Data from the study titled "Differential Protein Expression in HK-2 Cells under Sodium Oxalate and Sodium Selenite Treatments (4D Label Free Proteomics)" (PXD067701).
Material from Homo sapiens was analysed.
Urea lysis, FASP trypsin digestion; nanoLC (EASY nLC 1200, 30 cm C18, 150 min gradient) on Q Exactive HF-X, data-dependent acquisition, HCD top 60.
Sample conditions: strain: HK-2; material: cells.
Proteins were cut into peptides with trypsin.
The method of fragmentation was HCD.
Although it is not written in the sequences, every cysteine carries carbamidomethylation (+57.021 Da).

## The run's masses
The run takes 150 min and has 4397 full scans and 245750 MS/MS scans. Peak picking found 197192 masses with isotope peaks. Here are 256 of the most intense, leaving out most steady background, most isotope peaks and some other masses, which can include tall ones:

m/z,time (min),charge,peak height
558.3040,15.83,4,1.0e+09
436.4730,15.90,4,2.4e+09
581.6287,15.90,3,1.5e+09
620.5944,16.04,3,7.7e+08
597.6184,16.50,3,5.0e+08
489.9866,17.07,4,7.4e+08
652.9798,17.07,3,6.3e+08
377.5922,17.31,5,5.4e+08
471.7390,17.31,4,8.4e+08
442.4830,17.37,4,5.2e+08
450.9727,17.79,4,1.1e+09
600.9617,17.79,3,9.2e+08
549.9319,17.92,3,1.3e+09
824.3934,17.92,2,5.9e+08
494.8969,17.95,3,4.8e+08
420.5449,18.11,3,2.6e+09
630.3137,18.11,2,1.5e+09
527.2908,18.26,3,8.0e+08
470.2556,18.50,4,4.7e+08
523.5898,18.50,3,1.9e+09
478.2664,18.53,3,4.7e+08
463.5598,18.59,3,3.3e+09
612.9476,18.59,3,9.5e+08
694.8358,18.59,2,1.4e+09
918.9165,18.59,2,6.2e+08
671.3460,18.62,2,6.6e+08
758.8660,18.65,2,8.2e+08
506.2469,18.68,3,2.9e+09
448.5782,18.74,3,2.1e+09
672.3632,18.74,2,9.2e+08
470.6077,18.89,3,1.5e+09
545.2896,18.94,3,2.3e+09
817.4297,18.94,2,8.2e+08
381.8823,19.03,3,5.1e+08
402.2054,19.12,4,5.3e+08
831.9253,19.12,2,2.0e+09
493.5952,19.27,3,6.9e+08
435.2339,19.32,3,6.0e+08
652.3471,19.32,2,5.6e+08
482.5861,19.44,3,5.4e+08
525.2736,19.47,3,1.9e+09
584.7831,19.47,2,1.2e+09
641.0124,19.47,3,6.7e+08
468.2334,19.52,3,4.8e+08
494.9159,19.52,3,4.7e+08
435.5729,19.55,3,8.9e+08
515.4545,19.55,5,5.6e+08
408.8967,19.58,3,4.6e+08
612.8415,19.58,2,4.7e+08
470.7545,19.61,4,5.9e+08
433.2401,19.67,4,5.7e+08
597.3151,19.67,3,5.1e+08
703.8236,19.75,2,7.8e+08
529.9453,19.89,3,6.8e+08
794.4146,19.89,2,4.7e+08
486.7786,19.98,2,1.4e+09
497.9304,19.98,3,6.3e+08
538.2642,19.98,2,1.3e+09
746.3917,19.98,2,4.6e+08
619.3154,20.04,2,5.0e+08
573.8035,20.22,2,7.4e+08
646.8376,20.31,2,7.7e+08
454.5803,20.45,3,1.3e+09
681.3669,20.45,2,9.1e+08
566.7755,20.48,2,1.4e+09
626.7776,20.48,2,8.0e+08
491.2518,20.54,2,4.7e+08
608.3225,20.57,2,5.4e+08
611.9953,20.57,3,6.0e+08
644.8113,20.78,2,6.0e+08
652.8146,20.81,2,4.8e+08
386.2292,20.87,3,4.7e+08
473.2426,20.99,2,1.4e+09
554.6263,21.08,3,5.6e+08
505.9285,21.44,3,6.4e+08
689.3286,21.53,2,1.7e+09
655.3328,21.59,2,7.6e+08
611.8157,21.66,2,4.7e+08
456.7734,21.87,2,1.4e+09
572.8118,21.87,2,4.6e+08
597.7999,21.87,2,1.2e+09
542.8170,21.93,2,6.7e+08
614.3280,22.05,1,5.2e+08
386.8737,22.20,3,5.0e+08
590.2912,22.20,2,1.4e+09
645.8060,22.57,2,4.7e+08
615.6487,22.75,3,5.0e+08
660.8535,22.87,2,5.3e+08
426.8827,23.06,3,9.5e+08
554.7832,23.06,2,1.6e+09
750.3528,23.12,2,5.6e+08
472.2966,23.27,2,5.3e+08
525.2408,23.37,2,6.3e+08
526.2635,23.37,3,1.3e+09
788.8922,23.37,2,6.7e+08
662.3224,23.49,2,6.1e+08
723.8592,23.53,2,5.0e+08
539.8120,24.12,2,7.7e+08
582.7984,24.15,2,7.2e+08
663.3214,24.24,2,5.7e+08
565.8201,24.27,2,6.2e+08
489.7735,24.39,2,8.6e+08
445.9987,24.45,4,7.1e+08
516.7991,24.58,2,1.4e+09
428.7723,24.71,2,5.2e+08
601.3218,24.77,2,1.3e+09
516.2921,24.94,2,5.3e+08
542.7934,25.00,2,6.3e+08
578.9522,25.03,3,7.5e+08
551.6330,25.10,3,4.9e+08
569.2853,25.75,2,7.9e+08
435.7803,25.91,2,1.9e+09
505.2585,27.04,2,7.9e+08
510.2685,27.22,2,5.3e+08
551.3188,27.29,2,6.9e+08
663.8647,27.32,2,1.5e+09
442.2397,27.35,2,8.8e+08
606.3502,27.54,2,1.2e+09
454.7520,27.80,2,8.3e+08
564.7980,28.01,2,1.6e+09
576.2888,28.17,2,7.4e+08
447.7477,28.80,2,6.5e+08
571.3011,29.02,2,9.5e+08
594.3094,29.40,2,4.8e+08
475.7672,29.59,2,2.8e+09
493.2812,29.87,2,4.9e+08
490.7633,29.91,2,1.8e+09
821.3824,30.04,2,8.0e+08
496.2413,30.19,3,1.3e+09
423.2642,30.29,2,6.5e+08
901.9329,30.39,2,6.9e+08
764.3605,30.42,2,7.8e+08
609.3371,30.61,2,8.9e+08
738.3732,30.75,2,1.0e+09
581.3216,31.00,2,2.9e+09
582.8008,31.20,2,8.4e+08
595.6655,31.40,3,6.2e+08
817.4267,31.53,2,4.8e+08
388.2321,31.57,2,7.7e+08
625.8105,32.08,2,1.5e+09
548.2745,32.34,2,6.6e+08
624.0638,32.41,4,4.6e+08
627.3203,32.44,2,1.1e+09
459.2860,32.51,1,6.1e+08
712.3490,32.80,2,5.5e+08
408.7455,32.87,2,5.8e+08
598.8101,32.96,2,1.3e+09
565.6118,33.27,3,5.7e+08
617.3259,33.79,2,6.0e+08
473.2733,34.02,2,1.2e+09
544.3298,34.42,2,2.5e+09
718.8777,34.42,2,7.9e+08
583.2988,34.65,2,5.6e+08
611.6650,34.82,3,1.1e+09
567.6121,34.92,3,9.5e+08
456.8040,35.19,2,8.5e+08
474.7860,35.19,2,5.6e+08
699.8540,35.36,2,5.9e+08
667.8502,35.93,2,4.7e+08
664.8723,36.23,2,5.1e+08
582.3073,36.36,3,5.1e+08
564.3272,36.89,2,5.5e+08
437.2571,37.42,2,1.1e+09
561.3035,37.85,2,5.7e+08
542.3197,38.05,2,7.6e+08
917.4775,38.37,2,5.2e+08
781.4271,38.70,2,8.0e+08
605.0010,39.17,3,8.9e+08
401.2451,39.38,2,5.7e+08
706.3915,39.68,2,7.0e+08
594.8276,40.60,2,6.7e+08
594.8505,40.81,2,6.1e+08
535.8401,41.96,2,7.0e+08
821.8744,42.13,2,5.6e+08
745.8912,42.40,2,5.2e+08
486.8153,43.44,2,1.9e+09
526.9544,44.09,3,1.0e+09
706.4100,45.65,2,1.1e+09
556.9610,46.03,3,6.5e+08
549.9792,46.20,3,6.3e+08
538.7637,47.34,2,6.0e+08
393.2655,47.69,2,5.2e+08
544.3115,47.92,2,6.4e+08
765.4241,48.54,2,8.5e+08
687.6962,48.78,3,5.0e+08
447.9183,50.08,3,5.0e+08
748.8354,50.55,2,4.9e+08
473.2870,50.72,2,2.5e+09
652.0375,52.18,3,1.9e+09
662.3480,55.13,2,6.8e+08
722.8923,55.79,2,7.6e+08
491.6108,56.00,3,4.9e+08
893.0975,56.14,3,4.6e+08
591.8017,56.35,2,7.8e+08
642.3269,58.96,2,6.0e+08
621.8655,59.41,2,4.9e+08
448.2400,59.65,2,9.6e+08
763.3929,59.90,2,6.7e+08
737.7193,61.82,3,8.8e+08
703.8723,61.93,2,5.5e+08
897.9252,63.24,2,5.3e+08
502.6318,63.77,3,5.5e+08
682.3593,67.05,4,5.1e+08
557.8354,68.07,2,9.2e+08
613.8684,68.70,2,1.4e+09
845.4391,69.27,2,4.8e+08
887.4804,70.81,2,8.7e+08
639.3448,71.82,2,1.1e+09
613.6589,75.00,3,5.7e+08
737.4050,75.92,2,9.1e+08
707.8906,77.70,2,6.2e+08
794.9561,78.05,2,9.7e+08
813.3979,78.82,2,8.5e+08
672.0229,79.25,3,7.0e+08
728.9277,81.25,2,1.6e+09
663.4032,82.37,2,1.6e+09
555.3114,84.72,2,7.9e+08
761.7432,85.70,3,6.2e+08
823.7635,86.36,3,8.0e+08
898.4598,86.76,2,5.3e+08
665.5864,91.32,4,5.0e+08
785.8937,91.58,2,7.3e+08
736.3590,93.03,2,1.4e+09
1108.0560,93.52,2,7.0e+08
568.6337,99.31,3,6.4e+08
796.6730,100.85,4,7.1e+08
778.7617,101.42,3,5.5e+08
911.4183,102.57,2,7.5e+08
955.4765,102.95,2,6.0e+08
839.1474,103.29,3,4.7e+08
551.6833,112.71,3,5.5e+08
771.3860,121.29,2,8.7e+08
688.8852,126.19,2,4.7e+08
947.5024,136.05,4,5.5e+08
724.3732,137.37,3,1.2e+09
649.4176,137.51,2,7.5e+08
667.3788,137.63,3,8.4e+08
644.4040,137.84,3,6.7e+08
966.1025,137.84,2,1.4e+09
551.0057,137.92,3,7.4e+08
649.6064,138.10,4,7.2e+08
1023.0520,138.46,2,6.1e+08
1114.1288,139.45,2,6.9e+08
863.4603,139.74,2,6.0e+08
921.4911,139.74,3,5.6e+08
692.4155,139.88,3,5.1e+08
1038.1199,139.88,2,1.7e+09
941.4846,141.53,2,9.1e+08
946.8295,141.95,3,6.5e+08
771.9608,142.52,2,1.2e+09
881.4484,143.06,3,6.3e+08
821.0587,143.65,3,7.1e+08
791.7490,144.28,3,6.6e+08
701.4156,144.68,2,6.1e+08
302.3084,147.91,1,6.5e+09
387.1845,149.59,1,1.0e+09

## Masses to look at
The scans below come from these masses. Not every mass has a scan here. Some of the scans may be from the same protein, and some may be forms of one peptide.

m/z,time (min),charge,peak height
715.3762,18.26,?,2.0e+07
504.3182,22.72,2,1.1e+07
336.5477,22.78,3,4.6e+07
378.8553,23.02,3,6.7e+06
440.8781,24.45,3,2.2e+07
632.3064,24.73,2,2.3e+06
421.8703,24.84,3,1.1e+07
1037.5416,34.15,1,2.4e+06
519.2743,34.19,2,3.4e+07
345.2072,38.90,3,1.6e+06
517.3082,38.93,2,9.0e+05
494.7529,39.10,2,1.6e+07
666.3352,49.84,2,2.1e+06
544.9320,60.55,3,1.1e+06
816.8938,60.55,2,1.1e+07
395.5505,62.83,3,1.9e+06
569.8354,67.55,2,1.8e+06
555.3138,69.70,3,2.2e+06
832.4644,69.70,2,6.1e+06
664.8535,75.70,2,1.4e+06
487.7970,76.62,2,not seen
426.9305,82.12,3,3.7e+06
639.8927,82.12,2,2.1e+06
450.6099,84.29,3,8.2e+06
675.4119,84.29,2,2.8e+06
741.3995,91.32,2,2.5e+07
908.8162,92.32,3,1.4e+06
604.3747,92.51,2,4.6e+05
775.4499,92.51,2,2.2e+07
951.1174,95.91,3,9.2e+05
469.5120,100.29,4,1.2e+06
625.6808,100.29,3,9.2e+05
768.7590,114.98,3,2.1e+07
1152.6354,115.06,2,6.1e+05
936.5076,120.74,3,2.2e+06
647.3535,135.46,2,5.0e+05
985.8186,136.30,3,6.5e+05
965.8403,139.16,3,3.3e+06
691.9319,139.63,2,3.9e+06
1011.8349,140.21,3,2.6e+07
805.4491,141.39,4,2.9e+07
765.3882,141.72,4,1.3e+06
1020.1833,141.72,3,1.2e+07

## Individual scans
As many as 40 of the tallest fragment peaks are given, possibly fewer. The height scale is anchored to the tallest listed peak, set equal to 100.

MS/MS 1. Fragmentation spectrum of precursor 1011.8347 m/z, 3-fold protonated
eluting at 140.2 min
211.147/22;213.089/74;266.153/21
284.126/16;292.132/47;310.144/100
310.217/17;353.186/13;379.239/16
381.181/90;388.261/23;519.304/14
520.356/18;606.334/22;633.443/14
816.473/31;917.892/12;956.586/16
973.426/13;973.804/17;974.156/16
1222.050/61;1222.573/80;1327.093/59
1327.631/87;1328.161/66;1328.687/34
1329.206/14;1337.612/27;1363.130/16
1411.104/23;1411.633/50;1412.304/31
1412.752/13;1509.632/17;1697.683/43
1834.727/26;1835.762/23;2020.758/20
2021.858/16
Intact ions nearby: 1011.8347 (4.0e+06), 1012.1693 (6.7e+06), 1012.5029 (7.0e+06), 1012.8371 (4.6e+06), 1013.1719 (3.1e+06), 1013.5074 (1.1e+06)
Labelled peaks:
b3: 310.144
b4: 381.181
b2: 213.089
b3-H2O: 292.132
y8: 816.473
y12: 1337.612
y4: 388.261
y6: 606.334
PL internal: 211.147
PPA internal: 266.153
PLPLV internal: 520.356
PLV internal: 310.217
PAPL internal: 379.239
y5: 519.304
PLPLVI internal: 633.443
a4: 353.186
y17²⁺: 917.892
First choice: DPPAPLPLVIWHGMGDSCCNPLSMGAIK
Match probability: 90%

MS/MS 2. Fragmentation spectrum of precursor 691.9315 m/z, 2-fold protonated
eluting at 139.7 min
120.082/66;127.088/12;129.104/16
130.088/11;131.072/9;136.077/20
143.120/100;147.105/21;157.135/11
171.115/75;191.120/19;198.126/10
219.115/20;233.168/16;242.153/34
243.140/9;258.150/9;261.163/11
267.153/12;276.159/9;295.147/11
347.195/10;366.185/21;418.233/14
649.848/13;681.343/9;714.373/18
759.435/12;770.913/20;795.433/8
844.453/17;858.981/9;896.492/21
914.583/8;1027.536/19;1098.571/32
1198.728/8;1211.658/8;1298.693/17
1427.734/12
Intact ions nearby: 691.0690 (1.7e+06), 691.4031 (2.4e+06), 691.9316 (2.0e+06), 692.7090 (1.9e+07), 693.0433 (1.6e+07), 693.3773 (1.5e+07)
Labelled peaks:
b3: 242.153
a2: 157.135
y8: 914.583
y12: 1198.728
First choice: ALGGGLLLLLAESR
Match probability: 40%

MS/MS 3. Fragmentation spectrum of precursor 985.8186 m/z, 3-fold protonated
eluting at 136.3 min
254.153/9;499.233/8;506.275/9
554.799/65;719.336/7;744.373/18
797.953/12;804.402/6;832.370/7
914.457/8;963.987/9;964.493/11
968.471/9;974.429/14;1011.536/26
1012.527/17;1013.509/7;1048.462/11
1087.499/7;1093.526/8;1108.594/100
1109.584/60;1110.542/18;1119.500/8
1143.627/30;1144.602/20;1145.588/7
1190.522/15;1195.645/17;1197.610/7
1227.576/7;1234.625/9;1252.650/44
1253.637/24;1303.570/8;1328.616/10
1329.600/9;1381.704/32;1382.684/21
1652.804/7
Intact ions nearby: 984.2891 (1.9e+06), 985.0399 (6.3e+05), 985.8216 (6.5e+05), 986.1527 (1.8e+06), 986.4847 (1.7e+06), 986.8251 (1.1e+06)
Labelled peaks:
y10: 1108.594
y10²⁺: 554.799
y12: 1252.650
y13: 1381.704
y9: 1011.536
y22-H2O²⁺: 1110.542
y6: 744.373
y11: 1195.645
b12: 1190.522
y12-H2O: 1234.625
y9²⁺: 506.275
y8: 914.457
b13: 1303.570
y16: 1652.804
y24-H2O²⁺: 1197.610
First choice: DTPTESSCAVAAIGTLEGSPPGISTSFFR
Match probability: 90%

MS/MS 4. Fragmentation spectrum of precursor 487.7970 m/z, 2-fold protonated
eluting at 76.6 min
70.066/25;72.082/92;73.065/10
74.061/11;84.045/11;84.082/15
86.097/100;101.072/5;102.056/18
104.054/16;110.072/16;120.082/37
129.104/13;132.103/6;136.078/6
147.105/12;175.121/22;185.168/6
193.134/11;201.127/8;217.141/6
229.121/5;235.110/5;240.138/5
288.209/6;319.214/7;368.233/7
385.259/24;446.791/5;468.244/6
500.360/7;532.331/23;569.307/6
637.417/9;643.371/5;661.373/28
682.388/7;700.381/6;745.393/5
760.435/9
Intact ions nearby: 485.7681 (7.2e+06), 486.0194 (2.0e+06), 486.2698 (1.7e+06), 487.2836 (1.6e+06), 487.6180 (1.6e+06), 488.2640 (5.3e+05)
Labelled peaks:
imm L/I: 86.097
imm V: 72.082
imm F: 120.082
y5: 661.373
imm P: 70.066
y3: 385.259
y4: 532.331
y1: 175.121
imm E: 102.056
imm E-H2O: 84.045
a1: 74.061
y6: 760.435
VE-CO internal: 201.127
y3-NH3: 368.233
y2: 288.209
y5-H2O: 643.371
VE internal: 229.121
First choice: TLVEFPIR
Match probability: 90%

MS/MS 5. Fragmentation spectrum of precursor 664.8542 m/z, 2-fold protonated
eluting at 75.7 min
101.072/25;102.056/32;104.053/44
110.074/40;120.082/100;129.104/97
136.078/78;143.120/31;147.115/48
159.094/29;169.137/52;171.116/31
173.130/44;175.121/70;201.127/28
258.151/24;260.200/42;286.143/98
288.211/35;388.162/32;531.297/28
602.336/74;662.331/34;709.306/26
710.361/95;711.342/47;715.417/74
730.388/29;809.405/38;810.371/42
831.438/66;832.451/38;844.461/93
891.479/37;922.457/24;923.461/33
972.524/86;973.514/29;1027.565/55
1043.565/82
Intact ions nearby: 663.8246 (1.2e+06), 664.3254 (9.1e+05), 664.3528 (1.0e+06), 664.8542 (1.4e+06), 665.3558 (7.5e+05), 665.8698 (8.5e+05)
Labelled peaks:
b3: 286.143
y7: 844.461
y8: 972.524
y9: 1043.565
y6: 715.417
y5: 602.336
y1: 175.121
y2: 288.211
imm E: 102.056
y4: 531.297
imm Q: 101.072
a3: 258.151
First choice: DGLAQELANEIR
Match probability: 99%

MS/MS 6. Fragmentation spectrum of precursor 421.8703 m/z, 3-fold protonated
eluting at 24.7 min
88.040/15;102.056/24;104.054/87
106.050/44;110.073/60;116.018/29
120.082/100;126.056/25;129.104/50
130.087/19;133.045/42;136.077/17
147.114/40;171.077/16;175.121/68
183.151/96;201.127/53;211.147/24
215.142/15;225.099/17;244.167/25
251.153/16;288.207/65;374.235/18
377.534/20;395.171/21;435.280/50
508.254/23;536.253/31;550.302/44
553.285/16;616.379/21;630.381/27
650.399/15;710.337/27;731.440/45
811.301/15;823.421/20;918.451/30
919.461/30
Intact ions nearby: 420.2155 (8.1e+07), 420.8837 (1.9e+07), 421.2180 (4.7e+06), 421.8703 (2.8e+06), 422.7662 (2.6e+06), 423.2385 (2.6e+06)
Labelled peaks:
imm F: 120.082
y1: 175.121
y2: 288.207
imm H: 110.073
y3: 435.280
y4: 550.302
imm C(cam): 133.045
b5-H2O: 536.253
y5: 710.337
a1: 102.056
y6: 823.421
imm D: 88.040
First choice: ESSHICDFIR
Match probability: 99%

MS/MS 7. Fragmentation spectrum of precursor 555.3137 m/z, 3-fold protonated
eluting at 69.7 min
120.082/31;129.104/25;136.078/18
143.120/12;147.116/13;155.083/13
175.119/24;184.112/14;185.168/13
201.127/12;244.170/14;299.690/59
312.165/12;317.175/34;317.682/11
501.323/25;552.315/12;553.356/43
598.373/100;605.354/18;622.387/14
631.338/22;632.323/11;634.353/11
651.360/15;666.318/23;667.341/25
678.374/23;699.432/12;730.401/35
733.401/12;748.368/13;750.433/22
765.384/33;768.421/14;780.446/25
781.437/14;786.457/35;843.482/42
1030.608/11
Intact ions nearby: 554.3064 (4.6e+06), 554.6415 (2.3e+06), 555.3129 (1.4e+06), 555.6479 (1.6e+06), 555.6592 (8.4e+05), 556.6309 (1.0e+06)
Labelled peaks:
y6: 598.373
y6²⁺: 299.690
y8: 786.457
b7: 765.384
y5: 501.323
y1: 175.119
b6: 666.318
y13²⁺: 678.374
a2: 184.112
b7-NH3: 748.368
y7: 699.432
First choice: NPPIDEVISTPGVVAR
Match probability: 90%

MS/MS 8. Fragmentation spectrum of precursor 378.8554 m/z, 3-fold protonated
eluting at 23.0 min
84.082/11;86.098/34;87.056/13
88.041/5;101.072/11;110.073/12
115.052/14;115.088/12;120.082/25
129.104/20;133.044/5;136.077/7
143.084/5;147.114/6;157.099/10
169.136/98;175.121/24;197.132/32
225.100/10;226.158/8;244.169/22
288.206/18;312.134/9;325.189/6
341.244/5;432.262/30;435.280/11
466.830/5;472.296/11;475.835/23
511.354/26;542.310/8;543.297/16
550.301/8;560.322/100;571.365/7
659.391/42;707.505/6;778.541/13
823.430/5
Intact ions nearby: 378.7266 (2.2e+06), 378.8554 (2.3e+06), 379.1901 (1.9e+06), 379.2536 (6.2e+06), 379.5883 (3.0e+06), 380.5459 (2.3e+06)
Relative to scan 6, this peptide measures about 129.04 Da lighter. Shared peaks include that scan's y1, y2 and y4.
Labelled peaks:
imm L/I: 86.098
imm F: 120.082
y1: 175.121
y2: 288.206
imm H: 110.073
b3: 312.134
y4: 550.301
imm C(cam): 133.044
imm D: 88.041
First choice: SSHICDFIR
Match probability: 55%

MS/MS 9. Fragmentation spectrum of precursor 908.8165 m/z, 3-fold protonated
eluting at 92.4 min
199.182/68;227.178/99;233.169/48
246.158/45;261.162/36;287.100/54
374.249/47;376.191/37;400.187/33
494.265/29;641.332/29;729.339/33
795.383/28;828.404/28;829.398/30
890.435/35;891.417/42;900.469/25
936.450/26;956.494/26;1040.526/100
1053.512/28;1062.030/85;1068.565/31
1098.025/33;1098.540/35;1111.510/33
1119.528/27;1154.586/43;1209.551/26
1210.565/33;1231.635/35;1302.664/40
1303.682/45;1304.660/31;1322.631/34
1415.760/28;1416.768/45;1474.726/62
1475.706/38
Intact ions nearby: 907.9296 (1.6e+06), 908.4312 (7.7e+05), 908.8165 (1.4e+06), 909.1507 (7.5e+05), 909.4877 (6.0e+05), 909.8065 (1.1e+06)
Labelled peaks:
b2: 227.178
y19²⁺: 1062.030
a2: 199.182
y13: 1474.726
b3: 374.249
FLD internal: 376.191
y13-NH3²⁺: 729.339
y4: 494.265
y19-NH3²⁺: 1053.512
y20²⁺: 1119.528
First choice: ILFLDPSGK(carb)VHPEIINENGNPSYK
Match probability: 40%

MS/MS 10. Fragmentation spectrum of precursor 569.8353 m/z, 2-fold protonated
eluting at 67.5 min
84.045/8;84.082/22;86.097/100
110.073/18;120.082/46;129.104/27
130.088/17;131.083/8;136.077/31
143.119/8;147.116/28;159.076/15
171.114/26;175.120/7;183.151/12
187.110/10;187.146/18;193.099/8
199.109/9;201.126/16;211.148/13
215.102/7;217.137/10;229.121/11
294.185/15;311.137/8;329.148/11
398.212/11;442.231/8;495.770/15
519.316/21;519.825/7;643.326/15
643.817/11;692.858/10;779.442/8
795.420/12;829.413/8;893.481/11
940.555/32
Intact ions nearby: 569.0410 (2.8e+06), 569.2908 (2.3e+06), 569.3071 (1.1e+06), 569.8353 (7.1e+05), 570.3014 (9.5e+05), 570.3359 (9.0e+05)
Labelled peaks: -
First choice: none found

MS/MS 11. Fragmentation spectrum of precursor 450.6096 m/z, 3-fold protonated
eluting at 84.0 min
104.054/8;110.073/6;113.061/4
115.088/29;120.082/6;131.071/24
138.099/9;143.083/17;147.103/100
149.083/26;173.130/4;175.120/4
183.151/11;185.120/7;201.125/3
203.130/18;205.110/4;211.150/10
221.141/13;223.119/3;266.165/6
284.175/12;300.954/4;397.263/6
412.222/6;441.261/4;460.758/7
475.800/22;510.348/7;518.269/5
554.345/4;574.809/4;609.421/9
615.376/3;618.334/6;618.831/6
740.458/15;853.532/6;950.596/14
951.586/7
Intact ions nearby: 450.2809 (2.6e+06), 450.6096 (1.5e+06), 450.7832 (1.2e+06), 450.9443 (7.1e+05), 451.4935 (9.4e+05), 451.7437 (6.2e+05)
Labelled peaks:
a2: 115.088
y8²⁺: 475.800
b2: 143.083
y6: 740.458
y8: 950.596
y2: 284.175
y5: 609.421
imm M: 104.054
y4: 510.348
y3: 397.263
y7: 853.532
imm H: 110.073
y2-H2O: 266.165
PLMV internal: 441.261
PLMVI internal: 554.345
First choice: AASGLPLMVIIHK
Match probability: 99%

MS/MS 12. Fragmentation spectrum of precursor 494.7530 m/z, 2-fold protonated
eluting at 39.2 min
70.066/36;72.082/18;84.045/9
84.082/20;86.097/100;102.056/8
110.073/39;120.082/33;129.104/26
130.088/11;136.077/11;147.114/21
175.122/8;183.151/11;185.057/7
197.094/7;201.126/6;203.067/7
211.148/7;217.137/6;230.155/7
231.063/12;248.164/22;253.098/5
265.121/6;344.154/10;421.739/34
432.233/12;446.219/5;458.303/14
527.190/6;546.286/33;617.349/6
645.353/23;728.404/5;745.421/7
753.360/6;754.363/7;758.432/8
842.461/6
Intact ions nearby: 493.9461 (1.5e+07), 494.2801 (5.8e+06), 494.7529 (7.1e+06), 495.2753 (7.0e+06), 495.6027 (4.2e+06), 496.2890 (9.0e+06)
Labelled peaks:
imm L/I: 86.097
y4: 546.286
y5: 645.353
imm V: 72.082
b2: 231.063
y3: 432.233
b3: 344.154
y6: 758.432
y1: 175.122
a2: 203.067
First choice: DDLVNWAR
Match probability: 99%

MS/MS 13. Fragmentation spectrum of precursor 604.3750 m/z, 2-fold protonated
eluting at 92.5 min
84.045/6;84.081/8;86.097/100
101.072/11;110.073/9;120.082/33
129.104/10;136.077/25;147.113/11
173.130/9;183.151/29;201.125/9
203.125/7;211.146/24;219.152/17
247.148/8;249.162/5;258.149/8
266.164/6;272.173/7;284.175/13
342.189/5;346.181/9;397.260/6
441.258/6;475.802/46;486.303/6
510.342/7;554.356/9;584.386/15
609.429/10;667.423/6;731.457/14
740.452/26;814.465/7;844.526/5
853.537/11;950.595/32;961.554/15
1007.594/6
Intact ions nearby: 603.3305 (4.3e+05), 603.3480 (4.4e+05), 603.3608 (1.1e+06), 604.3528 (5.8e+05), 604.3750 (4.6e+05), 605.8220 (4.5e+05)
Against scan 11, this peptide measures about 142.07 Da lighter. Shared peaks include scan 11's y2, y3, y4, y6, y7, y8 and y8²⁺.
Labelled peaks:
imm L/I: 86.097
y8²⁺: 475.802
y8: 950.595
LP-CO internal: 183.151
y6: 740.452
LP internal: 211.146
y2: 284.175
y1: 147.113
y7: 853.537
y1-H2O: 129.104
imm H: 110.073
imm K-NH3: 84.081
b3: 258.149
y4: 510.342
y2-H2O: 266.164
PLMV internal: 441.258
PLMVII internal: 667.423
y3: 397.260
PLM internal: 342.189
First choice: SGLPLMVIIHK
Match probability: 99%

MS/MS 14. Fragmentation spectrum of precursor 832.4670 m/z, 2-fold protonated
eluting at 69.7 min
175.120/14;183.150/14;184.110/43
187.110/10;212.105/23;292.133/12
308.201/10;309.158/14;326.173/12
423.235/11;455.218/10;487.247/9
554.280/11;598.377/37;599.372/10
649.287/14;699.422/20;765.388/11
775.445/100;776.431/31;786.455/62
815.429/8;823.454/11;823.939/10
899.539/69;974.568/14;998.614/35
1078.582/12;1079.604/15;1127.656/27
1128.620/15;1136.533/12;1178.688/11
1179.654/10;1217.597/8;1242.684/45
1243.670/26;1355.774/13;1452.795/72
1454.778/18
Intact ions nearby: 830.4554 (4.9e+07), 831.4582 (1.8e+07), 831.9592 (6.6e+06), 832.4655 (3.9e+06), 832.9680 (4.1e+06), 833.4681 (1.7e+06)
Same neutral mass as scan 7, in a different charge state and at about the same time. Shared peaks include that scan's b7, y1, y6, y7 and y8.
Labelled peaks:
y15²⁺: 775.445
y9: 899.539
y8: 786.455
y12: 1242.684
a2: 184.110
y6: 598.377
y10: 998.614
y11: 1127.656
b2: 212.105
y7: 699.422
b6-NH3: 649.287
y1: 175.120
b3: 309.158
y13: 1355.774
PID internal: 326.173
b3-NH3: 292.133
precursor-H2O²⁺: 823.454
b7: 765.388
PIDE internal: 455.218
precursor-NH3²⁺: 823.939
PPI internal: 308.201
First choice: NPPIDEVISTPGVVAR
Match probability: 99%

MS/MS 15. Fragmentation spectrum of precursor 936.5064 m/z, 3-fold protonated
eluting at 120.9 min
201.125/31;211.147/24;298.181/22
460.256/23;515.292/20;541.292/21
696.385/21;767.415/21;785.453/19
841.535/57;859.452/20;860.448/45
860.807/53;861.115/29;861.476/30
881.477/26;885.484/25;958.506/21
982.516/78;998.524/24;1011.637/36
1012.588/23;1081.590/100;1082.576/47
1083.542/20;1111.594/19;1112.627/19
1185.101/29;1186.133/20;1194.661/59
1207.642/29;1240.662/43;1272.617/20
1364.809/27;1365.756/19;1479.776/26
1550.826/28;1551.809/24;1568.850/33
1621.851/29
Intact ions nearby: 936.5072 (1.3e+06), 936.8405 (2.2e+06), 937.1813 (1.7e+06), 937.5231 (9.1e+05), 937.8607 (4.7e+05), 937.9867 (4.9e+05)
Labelled peaks:
y10: 1081.590
y9: 982.516
y11: 1194.661
a2: 201.125
y24²⁺: 1185.101
y16: 1621.851
y15: 1550.826
y14: 1479.776
y4: 460.256
a3: 298.181
y6: 696.385
y10²⁺: 541.292
y7: 767.415
First choice: EVPISNGSGFVVAADGLIVTNAHVVADR
Match probability: 90%

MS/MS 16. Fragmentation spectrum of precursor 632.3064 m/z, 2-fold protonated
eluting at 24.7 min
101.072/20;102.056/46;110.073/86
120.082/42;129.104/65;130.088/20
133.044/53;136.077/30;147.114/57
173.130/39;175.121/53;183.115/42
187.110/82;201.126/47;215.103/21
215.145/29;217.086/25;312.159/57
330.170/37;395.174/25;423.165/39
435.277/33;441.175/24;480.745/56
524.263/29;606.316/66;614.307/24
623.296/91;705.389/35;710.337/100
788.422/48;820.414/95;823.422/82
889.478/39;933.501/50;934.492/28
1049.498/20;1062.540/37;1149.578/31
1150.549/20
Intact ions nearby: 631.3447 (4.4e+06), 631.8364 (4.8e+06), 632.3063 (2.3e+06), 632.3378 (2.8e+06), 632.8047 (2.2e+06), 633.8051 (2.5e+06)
The same neutral mass as scan 6, in a different charge state and at about the same time. Shared peaks include scan 6's y1, y3, y5 and y6.
Labelled peaks:
y5: 710.337
precursor-H2O²⁺: 623.296
imm H: 110.073
y6: 823.422
y7²⁺: 480.745
y1: 175.121
imm C(cam): 133.044
a1: 102.056
imm F: 120.082
b4-H2O: 423.165
y3: 435.277
y8²⁺: 524.263
b2: 217.086
b4: 441.175
First choice: ESSHICDFIR
Match probability: 90%

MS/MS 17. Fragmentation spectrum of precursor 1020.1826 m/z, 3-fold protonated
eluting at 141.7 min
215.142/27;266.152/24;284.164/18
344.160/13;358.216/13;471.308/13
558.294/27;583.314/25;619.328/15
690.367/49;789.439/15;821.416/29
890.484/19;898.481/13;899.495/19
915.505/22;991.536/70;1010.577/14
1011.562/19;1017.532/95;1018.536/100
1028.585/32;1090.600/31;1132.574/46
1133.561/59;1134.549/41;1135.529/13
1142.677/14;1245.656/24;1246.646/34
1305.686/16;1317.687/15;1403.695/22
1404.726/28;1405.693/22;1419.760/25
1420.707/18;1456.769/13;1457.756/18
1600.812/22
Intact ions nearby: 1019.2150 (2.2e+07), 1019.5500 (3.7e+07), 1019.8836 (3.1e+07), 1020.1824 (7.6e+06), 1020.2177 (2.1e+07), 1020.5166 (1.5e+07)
Labelled peaks:
y9: 991.536
y6: 690.367
y10: 1090.600
b2: 215.142
y13: 1419.760
y8: 890.484
y12: 1305.686
y7: 789.439
First choice: TLMEDVENSFFLNVNSQVTTVCQALAK
Match probability: 90%

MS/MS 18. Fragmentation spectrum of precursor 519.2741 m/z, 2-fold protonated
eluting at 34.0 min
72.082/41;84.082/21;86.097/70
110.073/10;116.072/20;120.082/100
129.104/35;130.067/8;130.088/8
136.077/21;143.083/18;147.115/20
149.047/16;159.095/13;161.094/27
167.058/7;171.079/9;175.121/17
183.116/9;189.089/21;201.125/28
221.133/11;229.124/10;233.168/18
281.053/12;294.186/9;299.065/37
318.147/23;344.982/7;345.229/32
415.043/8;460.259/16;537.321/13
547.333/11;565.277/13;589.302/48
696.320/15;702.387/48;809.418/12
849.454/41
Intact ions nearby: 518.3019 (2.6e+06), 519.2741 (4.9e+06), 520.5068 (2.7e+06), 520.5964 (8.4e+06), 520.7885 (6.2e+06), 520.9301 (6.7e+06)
Labelled peaks:
imm F: 120.082
imm L/I: 86.097
y5: 589.302
y6: 702.387
y7: 849.454
y3: 345.229
a2: 161.094
b3-H2O: 318.147
b2: 189.089
y1: 175.121
y4: 460.259
b2-H2O: 171.079
First choice: STFLEDGIR
Match probability: 99%

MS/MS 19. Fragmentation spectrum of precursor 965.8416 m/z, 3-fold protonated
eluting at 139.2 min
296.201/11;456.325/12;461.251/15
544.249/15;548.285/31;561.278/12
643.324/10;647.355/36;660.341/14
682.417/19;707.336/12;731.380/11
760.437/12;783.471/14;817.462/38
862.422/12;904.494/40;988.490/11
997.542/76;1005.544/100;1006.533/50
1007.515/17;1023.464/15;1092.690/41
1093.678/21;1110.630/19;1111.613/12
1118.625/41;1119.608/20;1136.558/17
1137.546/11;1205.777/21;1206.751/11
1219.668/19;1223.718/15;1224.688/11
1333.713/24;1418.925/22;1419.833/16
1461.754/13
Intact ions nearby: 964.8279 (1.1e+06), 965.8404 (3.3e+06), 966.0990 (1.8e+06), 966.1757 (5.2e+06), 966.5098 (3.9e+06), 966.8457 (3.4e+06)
Labelled peaks:
y10: 1005.544
y11: 1118.625
y9: 904.494
y8: 817.462
y6: 647.355
y5: 548.285
y13: 1333.713
y12: 1219.668
y4: 461.251
b5-NH3: 544.249
b6: 660.341
b8: 862.422
y7: 760.437
b5: 561.278
b7: 731.380
First choice: QGEFVVAMGSPFALQNTITSGIVSSAQR
Match probability: 99%

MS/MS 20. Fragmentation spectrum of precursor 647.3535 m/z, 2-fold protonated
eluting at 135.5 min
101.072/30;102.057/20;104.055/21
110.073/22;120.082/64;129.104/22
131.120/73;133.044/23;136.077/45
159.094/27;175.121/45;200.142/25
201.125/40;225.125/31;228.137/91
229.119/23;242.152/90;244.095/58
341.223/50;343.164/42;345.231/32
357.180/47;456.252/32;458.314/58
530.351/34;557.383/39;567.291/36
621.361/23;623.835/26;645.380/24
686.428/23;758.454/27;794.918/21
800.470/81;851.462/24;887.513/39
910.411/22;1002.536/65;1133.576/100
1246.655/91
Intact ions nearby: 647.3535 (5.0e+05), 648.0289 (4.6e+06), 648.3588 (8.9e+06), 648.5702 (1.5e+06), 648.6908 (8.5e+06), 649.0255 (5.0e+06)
Labelled peaks:
imm F: 120.082
y1: 175.121
a1: 102.057
First choice: EDSLGILFPFR
Match probability: 25%
Could also be: AREEHRIPER with an M+1 precursor, probability 15%
Different peptides fit this precursor.

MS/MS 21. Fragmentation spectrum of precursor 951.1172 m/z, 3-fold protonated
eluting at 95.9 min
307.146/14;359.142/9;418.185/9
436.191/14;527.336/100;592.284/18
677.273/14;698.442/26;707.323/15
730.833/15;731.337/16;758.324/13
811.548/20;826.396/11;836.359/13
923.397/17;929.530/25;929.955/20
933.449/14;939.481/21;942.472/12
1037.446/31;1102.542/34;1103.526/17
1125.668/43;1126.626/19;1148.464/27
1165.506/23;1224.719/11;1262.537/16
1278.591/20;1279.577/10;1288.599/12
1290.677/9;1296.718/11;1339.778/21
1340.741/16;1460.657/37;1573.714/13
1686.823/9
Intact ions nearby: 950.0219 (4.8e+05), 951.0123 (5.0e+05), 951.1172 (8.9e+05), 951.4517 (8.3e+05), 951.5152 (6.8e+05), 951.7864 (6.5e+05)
Labelled peaks:
b12: 1460.657
b9: 1102.542
y9: 1037.446
y10-NH3: 1148.464
y10: 1165.506
b8: 939.481
y11: 1278.591
y5: 592.284
y8: 923.397
b12²⁺ M+1: 731.337
b12²⁺: 730.833
y3: 436.191
y2: 307.146
b13: 1573.714
y7: 836.359
b10: 1288.599
b7: 826.396
b14: 1686.823
y3-H2O: 418.185
First choice: VVNNDHFLYWGDIIQNSEDGVECK
Match probability: 90%

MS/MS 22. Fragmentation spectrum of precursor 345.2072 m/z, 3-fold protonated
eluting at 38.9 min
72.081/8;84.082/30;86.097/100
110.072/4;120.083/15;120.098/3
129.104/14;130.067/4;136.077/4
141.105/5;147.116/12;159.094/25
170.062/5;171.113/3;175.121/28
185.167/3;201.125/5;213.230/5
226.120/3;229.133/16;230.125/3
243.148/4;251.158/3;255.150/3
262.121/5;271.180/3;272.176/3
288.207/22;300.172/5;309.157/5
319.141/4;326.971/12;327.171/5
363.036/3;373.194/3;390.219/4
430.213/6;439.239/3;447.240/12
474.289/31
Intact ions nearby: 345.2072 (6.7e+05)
Labelled peaks:
imm L/I: 86.097
y3: 474.289
imm K-NH3: 84.082
y1: 175.121
imm W: 159.094
y2: 288.207
y3-NH3²⁺: 229.133
imm F: 120.083
b4: 447.240
b4-NH3: 430.213
NF internal: 262.121
IW internal: 300.172
b2: 243.148
b3: 390.219
y2-NH3: 271.180
b2-NH3: 226.120
GI internal: 171.113
b3-NH3: 373.194
First choice: KNFGIWLR
Match probability: 99%

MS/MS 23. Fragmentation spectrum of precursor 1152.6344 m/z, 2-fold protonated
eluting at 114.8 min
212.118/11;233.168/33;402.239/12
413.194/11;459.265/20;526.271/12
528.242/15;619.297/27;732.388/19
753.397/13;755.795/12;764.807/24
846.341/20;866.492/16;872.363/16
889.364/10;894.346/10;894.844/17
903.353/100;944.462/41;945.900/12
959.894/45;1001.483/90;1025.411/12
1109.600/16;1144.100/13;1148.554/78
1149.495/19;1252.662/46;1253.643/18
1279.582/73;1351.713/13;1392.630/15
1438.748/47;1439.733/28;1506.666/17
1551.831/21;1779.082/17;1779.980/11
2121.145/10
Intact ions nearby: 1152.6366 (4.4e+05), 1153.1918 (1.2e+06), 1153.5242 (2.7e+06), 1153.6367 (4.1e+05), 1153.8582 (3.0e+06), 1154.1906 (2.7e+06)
Labelled peaks:
y14: 1438.748
y12: 1252.662
y15: 1551.831
b11: 1109.600
b8: 866.492
b7: 753.397
y13: 1351.713
precursor-NH3²⁺: 1144.100
b5: 526.271
First choice: SPPMINLISVGGQHQGVFGLPR
Match probability: 90%

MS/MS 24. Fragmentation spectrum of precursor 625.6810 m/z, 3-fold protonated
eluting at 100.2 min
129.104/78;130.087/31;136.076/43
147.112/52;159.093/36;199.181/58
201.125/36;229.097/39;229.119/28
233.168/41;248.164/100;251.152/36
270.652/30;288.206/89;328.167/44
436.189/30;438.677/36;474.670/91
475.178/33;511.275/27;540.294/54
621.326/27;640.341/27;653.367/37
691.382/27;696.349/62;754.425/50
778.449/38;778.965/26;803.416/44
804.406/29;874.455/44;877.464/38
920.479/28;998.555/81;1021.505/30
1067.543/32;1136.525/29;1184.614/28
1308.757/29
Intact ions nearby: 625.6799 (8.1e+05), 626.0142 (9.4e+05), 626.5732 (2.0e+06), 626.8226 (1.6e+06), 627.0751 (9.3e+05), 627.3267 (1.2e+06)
Labelled peaks:
y2: 288.206
y8: 998.555
y4: 540.294
y6: 754.425
b3: 328.167
b2: 229.097
b7: 877.464
y5: 653.367
imm W: 159.093
y4²⁺: 270.652
y9: 1184.614
b6: 691.382
y10-H2O²⁺: 640.341
First choice: NNVLHLWPFTIHDLR
Match probability: 99%

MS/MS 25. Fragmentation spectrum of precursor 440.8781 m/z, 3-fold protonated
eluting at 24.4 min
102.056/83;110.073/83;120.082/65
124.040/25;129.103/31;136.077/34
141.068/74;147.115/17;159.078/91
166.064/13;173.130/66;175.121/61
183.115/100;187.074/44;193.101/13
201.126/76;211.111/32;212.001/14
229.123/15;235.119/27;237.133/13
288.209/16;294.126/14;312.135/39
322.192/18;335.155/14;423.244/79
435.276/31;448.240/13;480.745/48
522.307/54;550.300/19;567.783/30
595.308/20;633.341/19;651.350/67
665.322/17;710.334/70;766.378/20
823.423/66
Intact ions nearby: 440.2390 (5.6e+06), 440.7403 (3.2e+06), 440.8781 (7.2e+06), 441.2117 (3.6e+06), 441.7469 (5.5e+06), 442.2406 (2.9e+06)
Compared with scan 16, the neutral mass is about 57.01 Da heavier. Recurring here: scan 16's y1, y3, y5, y6 and y7²⁺.
Labelled peaks:
a2: 159.078
imm E: 102.056
imm H: 110.073
y5: 710.334
y6: 823.423
imm F: 120.082
y1: 175.121
y7²⁺: 480.745
b2: 187.074
SSH internal: 312.135
y3: 435.276
y9²⁺: 567.783
y4: 550.300
y2: 288.209
First choice: GESSHICDFIR
Match probability: 99%

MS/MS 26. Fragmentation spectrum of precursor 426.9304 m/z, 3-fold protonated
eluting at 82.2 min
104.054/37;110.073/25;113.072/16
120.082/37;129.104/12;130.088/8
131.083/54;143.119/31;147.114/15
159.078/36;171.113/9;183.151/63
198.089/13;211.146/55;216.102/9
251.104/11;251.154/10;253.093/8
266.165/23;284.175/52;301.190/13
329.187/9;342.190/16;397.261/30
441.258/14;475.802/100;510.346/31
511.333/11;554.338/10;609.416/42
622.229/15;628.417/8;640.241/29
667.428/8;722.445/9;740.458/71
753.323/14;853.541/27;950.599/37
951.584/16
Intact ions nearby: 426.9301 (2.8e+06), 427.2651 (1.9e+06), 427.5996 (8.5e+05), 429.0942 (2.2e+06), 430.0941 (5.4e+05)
Compared with scan 13, this peptide measures about 71.03 Da heavier. Recurring here: that scan's y1, y2, y3, y4, y6, y7, y8 and y8²⁺. Shifted by that mass: that scan's b3 to 329.187 (b4 here).
Labelled peaks:
y8²⁺: 475.802
y6: 740.458
LP-CO internal: 183.151
LP internal: 211.146
a2: 131.083
y2: 284.175
y5: 609.416
y8: 950.599
imm M: 104.054
b2: 159.078
GL-CO internal: 143.119
y4: 510.346
y3: 397.261
y7: 853.541
imm H: 110.073
y2-H2O: 266.165
PLM internal: 342.190
y1: 147.114
PLMV internal: 441.258
b3-H2O: 198.089
a4: 301.190
y1-H2O: 129.104
IH internal: 251.154
GL internal: 171.113
b3: 216.102
b4: 329.187
y1-NH3: 130.088
PLMVII internal: 667.428
First choice: ASGLPLMVIIHK
Match probability: 99%

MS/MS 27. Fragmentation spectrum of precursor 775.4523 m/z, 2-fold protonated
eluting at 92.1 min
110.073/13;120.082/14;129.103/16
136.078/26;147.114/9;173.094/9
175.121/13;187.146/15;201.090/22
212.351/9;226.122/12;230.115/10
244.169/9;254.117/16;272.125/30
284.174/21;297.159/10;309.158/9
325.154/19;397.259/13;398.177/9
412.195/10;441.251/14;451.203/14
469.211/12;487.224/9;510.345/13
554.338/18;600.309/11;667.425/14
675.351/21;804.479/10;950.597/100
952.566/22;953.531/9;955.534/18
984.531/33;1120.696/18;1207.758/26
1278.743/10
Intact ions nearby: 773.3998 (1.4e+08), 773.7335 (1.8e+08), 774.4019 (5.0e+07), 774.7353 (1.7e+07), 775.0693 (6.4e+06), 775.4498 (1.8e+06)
Against scan 11, the neutral mass is about 200.08 Da heavier. Recurring here: scan 11's y2, y3, y4 and y8.
Labelled peaks:
y8: 950.597
b3: 272.125
y11: 1207.758
b2: 201.090
y2: 284.174
b4-H2O: 325.154
y10: 1120.696
y1-H2O: 129.103
b3-H2O: 254.117
PLMVII internal: 667.425
imm H: 110.073
y3: 397.259
y4: 510.345
b6-H2O: 469.211
b7: 600.309
y12: 1278.743
AAS internal: 230.115
b6: 487.224
a2: 173.094
y1: 147.114
First choice: EAAASGLPLMVIIHK
Match probability: 99%

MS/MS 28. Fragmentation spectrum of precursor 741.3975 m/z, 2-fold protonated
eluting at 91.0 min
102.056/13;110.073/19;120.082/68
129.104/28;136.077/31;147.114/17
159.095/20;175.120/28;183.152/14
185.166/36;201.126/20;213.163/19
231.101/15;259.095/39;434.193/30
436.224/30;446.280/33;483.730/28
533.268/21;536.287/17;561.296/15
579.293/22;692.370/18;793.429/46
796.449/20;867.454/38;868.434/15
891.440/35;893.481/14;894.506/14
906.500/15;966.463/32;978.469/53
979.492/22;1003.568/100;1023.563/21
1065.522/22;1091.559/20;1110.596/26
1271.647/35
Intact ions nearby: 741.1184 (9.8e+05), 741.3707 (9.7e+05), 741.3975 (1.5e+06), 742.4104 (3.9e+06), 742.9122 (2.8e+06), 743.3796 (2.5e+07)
Labelled peaks:
imm F: 120.082
b2: 259.095
y1-H2O: 129.104
y10: 1110.596
y9: 1023.563
y6: 796.449
y1: 147.114
y4: 536.287
a2: 231.101
a1: 102.056
First choice: EEISGVAFIFNQK
Match probability: 99%

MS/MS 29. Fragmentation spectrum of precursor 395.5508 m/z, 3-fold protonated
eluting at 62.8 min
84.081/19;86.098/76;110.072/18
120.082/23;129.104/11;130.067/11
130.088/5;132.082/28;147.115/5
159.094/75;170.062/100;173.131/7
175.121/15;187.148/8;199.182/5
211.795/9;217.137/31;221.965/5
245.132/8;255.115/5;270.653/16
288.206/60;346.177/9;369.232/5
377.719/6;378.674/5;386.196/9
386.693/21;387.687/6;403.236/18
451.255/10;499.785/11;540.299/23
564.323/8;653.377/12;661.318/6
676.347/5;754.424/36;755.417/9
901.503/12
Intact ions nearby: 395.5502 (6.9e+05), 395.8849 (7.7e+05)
Against scan 24, this peptide measures about 690.39 Da lighter. The peaks in common include scan 24's y2, y4, y4²⁺, y5 and y6.
Labelled peaks:
imm L/I: 86.098
imm W: 159.094
y2: 288.206
y6: 754.424
PF-CO internal: 217.137
imm F: 120.082
y4: 540.299
y3: 403.236
imm H: 110.072
y4²⁺: 270.653
y1: 175.121
y5: 653.377
y7: 901.503
y8²⁺: 499.785
y7²⁺: 451.255
PF internal: 245.132
y6²⁺: 377.719
First choice: WPFTIHDLR
Match probability: 99%

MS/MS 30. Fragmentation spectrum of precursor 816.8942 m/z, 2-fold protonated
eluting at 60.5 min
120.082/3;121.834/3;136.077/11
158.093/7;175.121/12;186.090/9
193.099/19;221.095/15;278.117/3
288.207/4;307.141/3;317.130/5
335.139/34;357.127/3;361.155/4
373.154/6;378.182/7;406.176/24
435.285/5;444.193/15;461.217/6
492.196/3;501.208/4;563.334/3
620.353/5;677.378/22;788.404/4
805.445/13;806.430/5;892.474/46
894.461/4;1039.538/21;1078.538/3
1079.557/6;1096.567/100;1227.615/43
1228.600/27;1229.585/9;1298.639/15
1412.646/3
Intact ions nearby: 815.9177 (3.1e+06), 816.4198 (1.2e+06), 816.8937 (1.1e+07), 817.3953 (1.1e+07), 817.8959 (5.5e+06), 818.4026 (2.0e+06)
Labelled peaks:
y10: 1096.567
y8: 892.474
y11: 1227.615
b3: 335.139
b4: 406.176
y6: 677.378
y9: 1039.538
a2: 193.099
b2: 221.095
y12: 1298.639
y7: 805.445
y1: 175.121
imm Y: 136.077
NA internal: 186.090
a4: 378.182
y1-NH3: 158.093
y10-NH3: 1079.557
y3: 435.285
y5: 620.353
b3-H2O: 317.130
y2: 288.207
y7-NH3: 788.404
a3: 307.141
imm F: 120.082
YN internal: 278.117
y10-H2O: 1078.538
y4: 563.334
First choice: GYNAMGFSQGGQFLR
Match probability: 99%

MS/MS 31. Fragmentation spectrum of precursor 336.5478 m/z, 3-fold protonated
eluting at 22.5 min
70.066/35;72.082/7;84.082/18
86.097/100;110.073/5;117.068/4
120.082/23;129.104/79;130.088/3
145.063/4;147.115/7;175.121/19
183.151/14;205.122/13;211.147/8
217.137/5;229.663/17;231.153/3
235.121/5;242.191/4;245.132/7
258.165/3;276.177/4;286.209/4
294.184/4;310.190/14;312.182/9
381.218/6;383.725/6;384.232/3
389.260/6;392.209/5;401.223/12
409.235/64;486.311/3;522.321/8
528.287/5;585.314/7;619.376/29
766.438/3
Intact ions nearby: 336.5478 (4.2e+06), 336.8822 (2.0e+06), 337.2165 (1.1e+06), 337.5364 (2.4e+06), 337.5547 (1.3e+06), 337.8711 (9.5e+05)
Labelled peaks:
imm L/I: 86.097
y3: 409.235
imm P: 70.066
y5: 619.376
imm F: 120.082
y1: 175.121
imm K-NH3: 84.082
y5²⁺: 310.190
PL-CO internal: 183.151
y3²⁺: 205.122
y2: 312.182
y4: 522.321
PL internal: 211.147
FP internal: 245.132
b3: 389.260
y6²⁺: 383.725
imm H: 110.073
PH internal: 235.121
FP-CO internal: 217.137
y3-NH3: 392.209
b2: 242.191
b4: 486.311
y6: 766.438
First choice: IKFPLPHR
Match probability: 98%

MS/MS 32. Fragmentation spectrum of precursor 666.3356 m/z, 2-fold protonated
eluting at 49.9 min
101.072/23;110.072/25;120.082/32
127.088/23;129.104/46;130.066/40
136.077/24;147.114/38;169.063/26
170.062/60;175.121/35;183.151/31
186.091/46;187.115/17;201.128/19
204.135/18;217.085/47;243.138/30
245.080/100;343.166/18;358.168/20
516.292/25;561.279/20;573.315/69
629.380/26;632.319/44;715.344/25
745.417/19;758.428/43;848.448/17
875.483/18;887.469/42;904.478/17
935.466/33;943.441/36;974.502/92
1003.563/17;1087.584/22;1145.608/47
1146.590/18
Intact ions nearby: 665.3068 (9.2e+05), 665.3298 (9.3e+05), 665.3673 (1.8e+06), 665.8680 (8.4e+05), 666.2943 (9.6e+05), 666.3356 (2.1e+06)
Labelled peaks:
b2: 245.080
y8: 974.502
a2: 217.085
y6: 758.428
y7: 887.469
y1: 175.121
y5: 629.380
y4: 516.292
y9: 1087.584
b3: 358.168
First choice: DELSEEINNLR
Match probability: 99%

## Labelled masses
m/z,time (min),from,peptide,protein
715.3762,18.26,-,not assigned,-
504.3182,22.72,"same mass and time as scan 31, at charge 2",IKFPLPHR,RPL18A
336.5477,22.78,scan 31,IKFPLPHR,RPL18A
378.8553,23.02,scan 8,SSHICDFIR (uncertain),"PPT1, if the peptide is right"
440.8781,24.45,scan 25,GESSHICDFIR,PPT1
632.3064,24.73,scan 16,ESSHICDFIR,PPT1
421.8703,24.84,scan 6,ESSHICDFIR,PPT1
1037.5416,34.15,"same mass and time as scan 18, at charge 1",STFLEDGIR,SURF4
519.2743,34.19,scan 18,STFLEDGIR,SURF4
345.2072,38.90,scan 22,KNFGIWLR,RPL18A
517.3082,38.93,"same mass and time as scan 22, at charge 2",KNFGIWLR,RPL18A
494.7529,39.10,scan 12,DDLVNWAR,NDUFS7
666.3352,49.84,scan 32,DELSEEINNLR,PEG10
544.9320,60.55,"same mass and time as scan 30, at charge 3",GYNAMGFSQGGQFLR,PPT1
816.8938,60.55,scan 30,GYNAMGFSQGGQFLR,PPT1
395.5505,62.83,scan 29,WPFTIHDLR,MICAL2 (or a close relative)
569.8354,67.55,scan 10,not assigned,-
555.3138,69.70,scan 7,NPPIDEVISTPGVVAR,KPNA1
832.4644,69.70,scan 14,NPPIDEVISTPGVVAR,KPNA1
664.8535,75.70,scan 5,DGLAQELANEIR,ARHGAP5
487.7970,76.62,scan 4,TLVEFPIR,USP11
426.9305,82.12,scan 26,ASGLPLMVIIHK,TXNDC12
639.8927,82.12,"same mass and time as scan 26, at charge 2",ASGLPLMVIIHK,TXNDC12
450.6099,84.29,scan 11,AASGLPLMVIIHK,TXNDC12
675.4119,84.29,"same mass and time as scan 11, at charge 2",AASGLPLMVIIHK,TXNDC12
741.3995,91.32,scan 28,EEISGVAFIFNQK,MICAL2 (or a close relative)
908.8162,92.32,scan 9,ILFLDPSGK(carb)VHPEIINENGNPSYK (only a guess),"TXNDC12, if the peptide is right"
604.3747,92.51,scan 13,SGLPLMVIIHK,TXNDC12
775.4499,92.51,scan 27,EAAASGLPLMVIIHK,TXNDC12
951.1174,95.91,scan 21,VVNNDHFLYWGDIIQNSEDGVECK,ARHGAP5
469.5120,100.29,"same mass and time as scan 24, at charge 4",NNVLHLWPFTIHDLR,MICAL2 (or a close relative)
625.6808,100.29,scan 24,NNVLHLWPFTIHDLR,MICAL2 (or a close relative)
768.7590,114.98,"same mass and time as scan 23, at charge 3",SPPMINLISVGGQHQGVFGLPR,PPT1
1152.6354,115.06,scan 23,SPPMINLISVGGQHQGVFGLPR,PPT1
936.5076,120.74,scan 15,EVPISNGSGFVVAADGLIVTNAHVVADR,HTRA2
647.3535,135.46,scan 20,EDSLGILFPFR (only a guess),"SALL1, if the peptide is right"
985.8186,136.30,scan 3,DTPTESSCAVAAIGTLEGSPPGISTSFFR,a variant or close relative of MICAL2
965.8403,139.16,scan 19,QGEFVVAMGSPFALQNTITSGIVSSAQR,HTRA2
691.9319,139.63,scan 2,ALGGGLLLLLAESR (only a guess),"SURF4, if the peptide is right"
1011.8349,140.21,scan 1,DPPAPLPLVIWHGMGDSCCNPLSMGAIK,PPT1
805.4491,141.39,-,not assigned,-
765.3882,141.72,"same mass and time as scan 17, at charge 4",TLMEDVENSFFLNVNSQVTTVCQALAK,PPT1
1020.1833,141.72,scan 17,TLMEDVENSFFLNVNSQVTTVCQALAK,PPT1

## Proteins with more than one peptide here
- Scans 1, 6, 16, 17, 23, 25 and 30: 6 peptides of Palmitoyl-protein thioesterase 1 (PPT1, P50897). These scans cover residues 28-55, 75-101, 108-122, 130-151 and 154-164 of its 306 residues. Scan 8 may belong here too.
- Scans 3, 24, 28 and 29: 4 peptides of [F-actin]-monooxygenase MICAL2 (MICAL2, O94851) or of its close relatives.
- Scans 5 and 21: 2 peptides of Rho GTPase-activating protein 5 (ARHGAP5, Q13017). These scans cover residues 66-89 and 604-615 of its 1502 residues.
- Scans 11, 13, 26 and 27: 4 peptides of Thioredoxin domain-containing protein 12 (TXNDC12, O95881). These scans cover residues 49-63 of its 172 residues. Scan 9 may belong here too.
- Scans 15 and 19: 2 peptides of Serine protease HTRA2, mitochondrial (HTRA2, O43464). These scans cover residues 176-203 and 253-280 of its 458 residues.
- Scans 22 and 31: 2 peptides of Large ribosomal subunit protein eL20 (RPL18A, Q02543). These scans cover residues 76-83 and 150-157 of its 176 residues.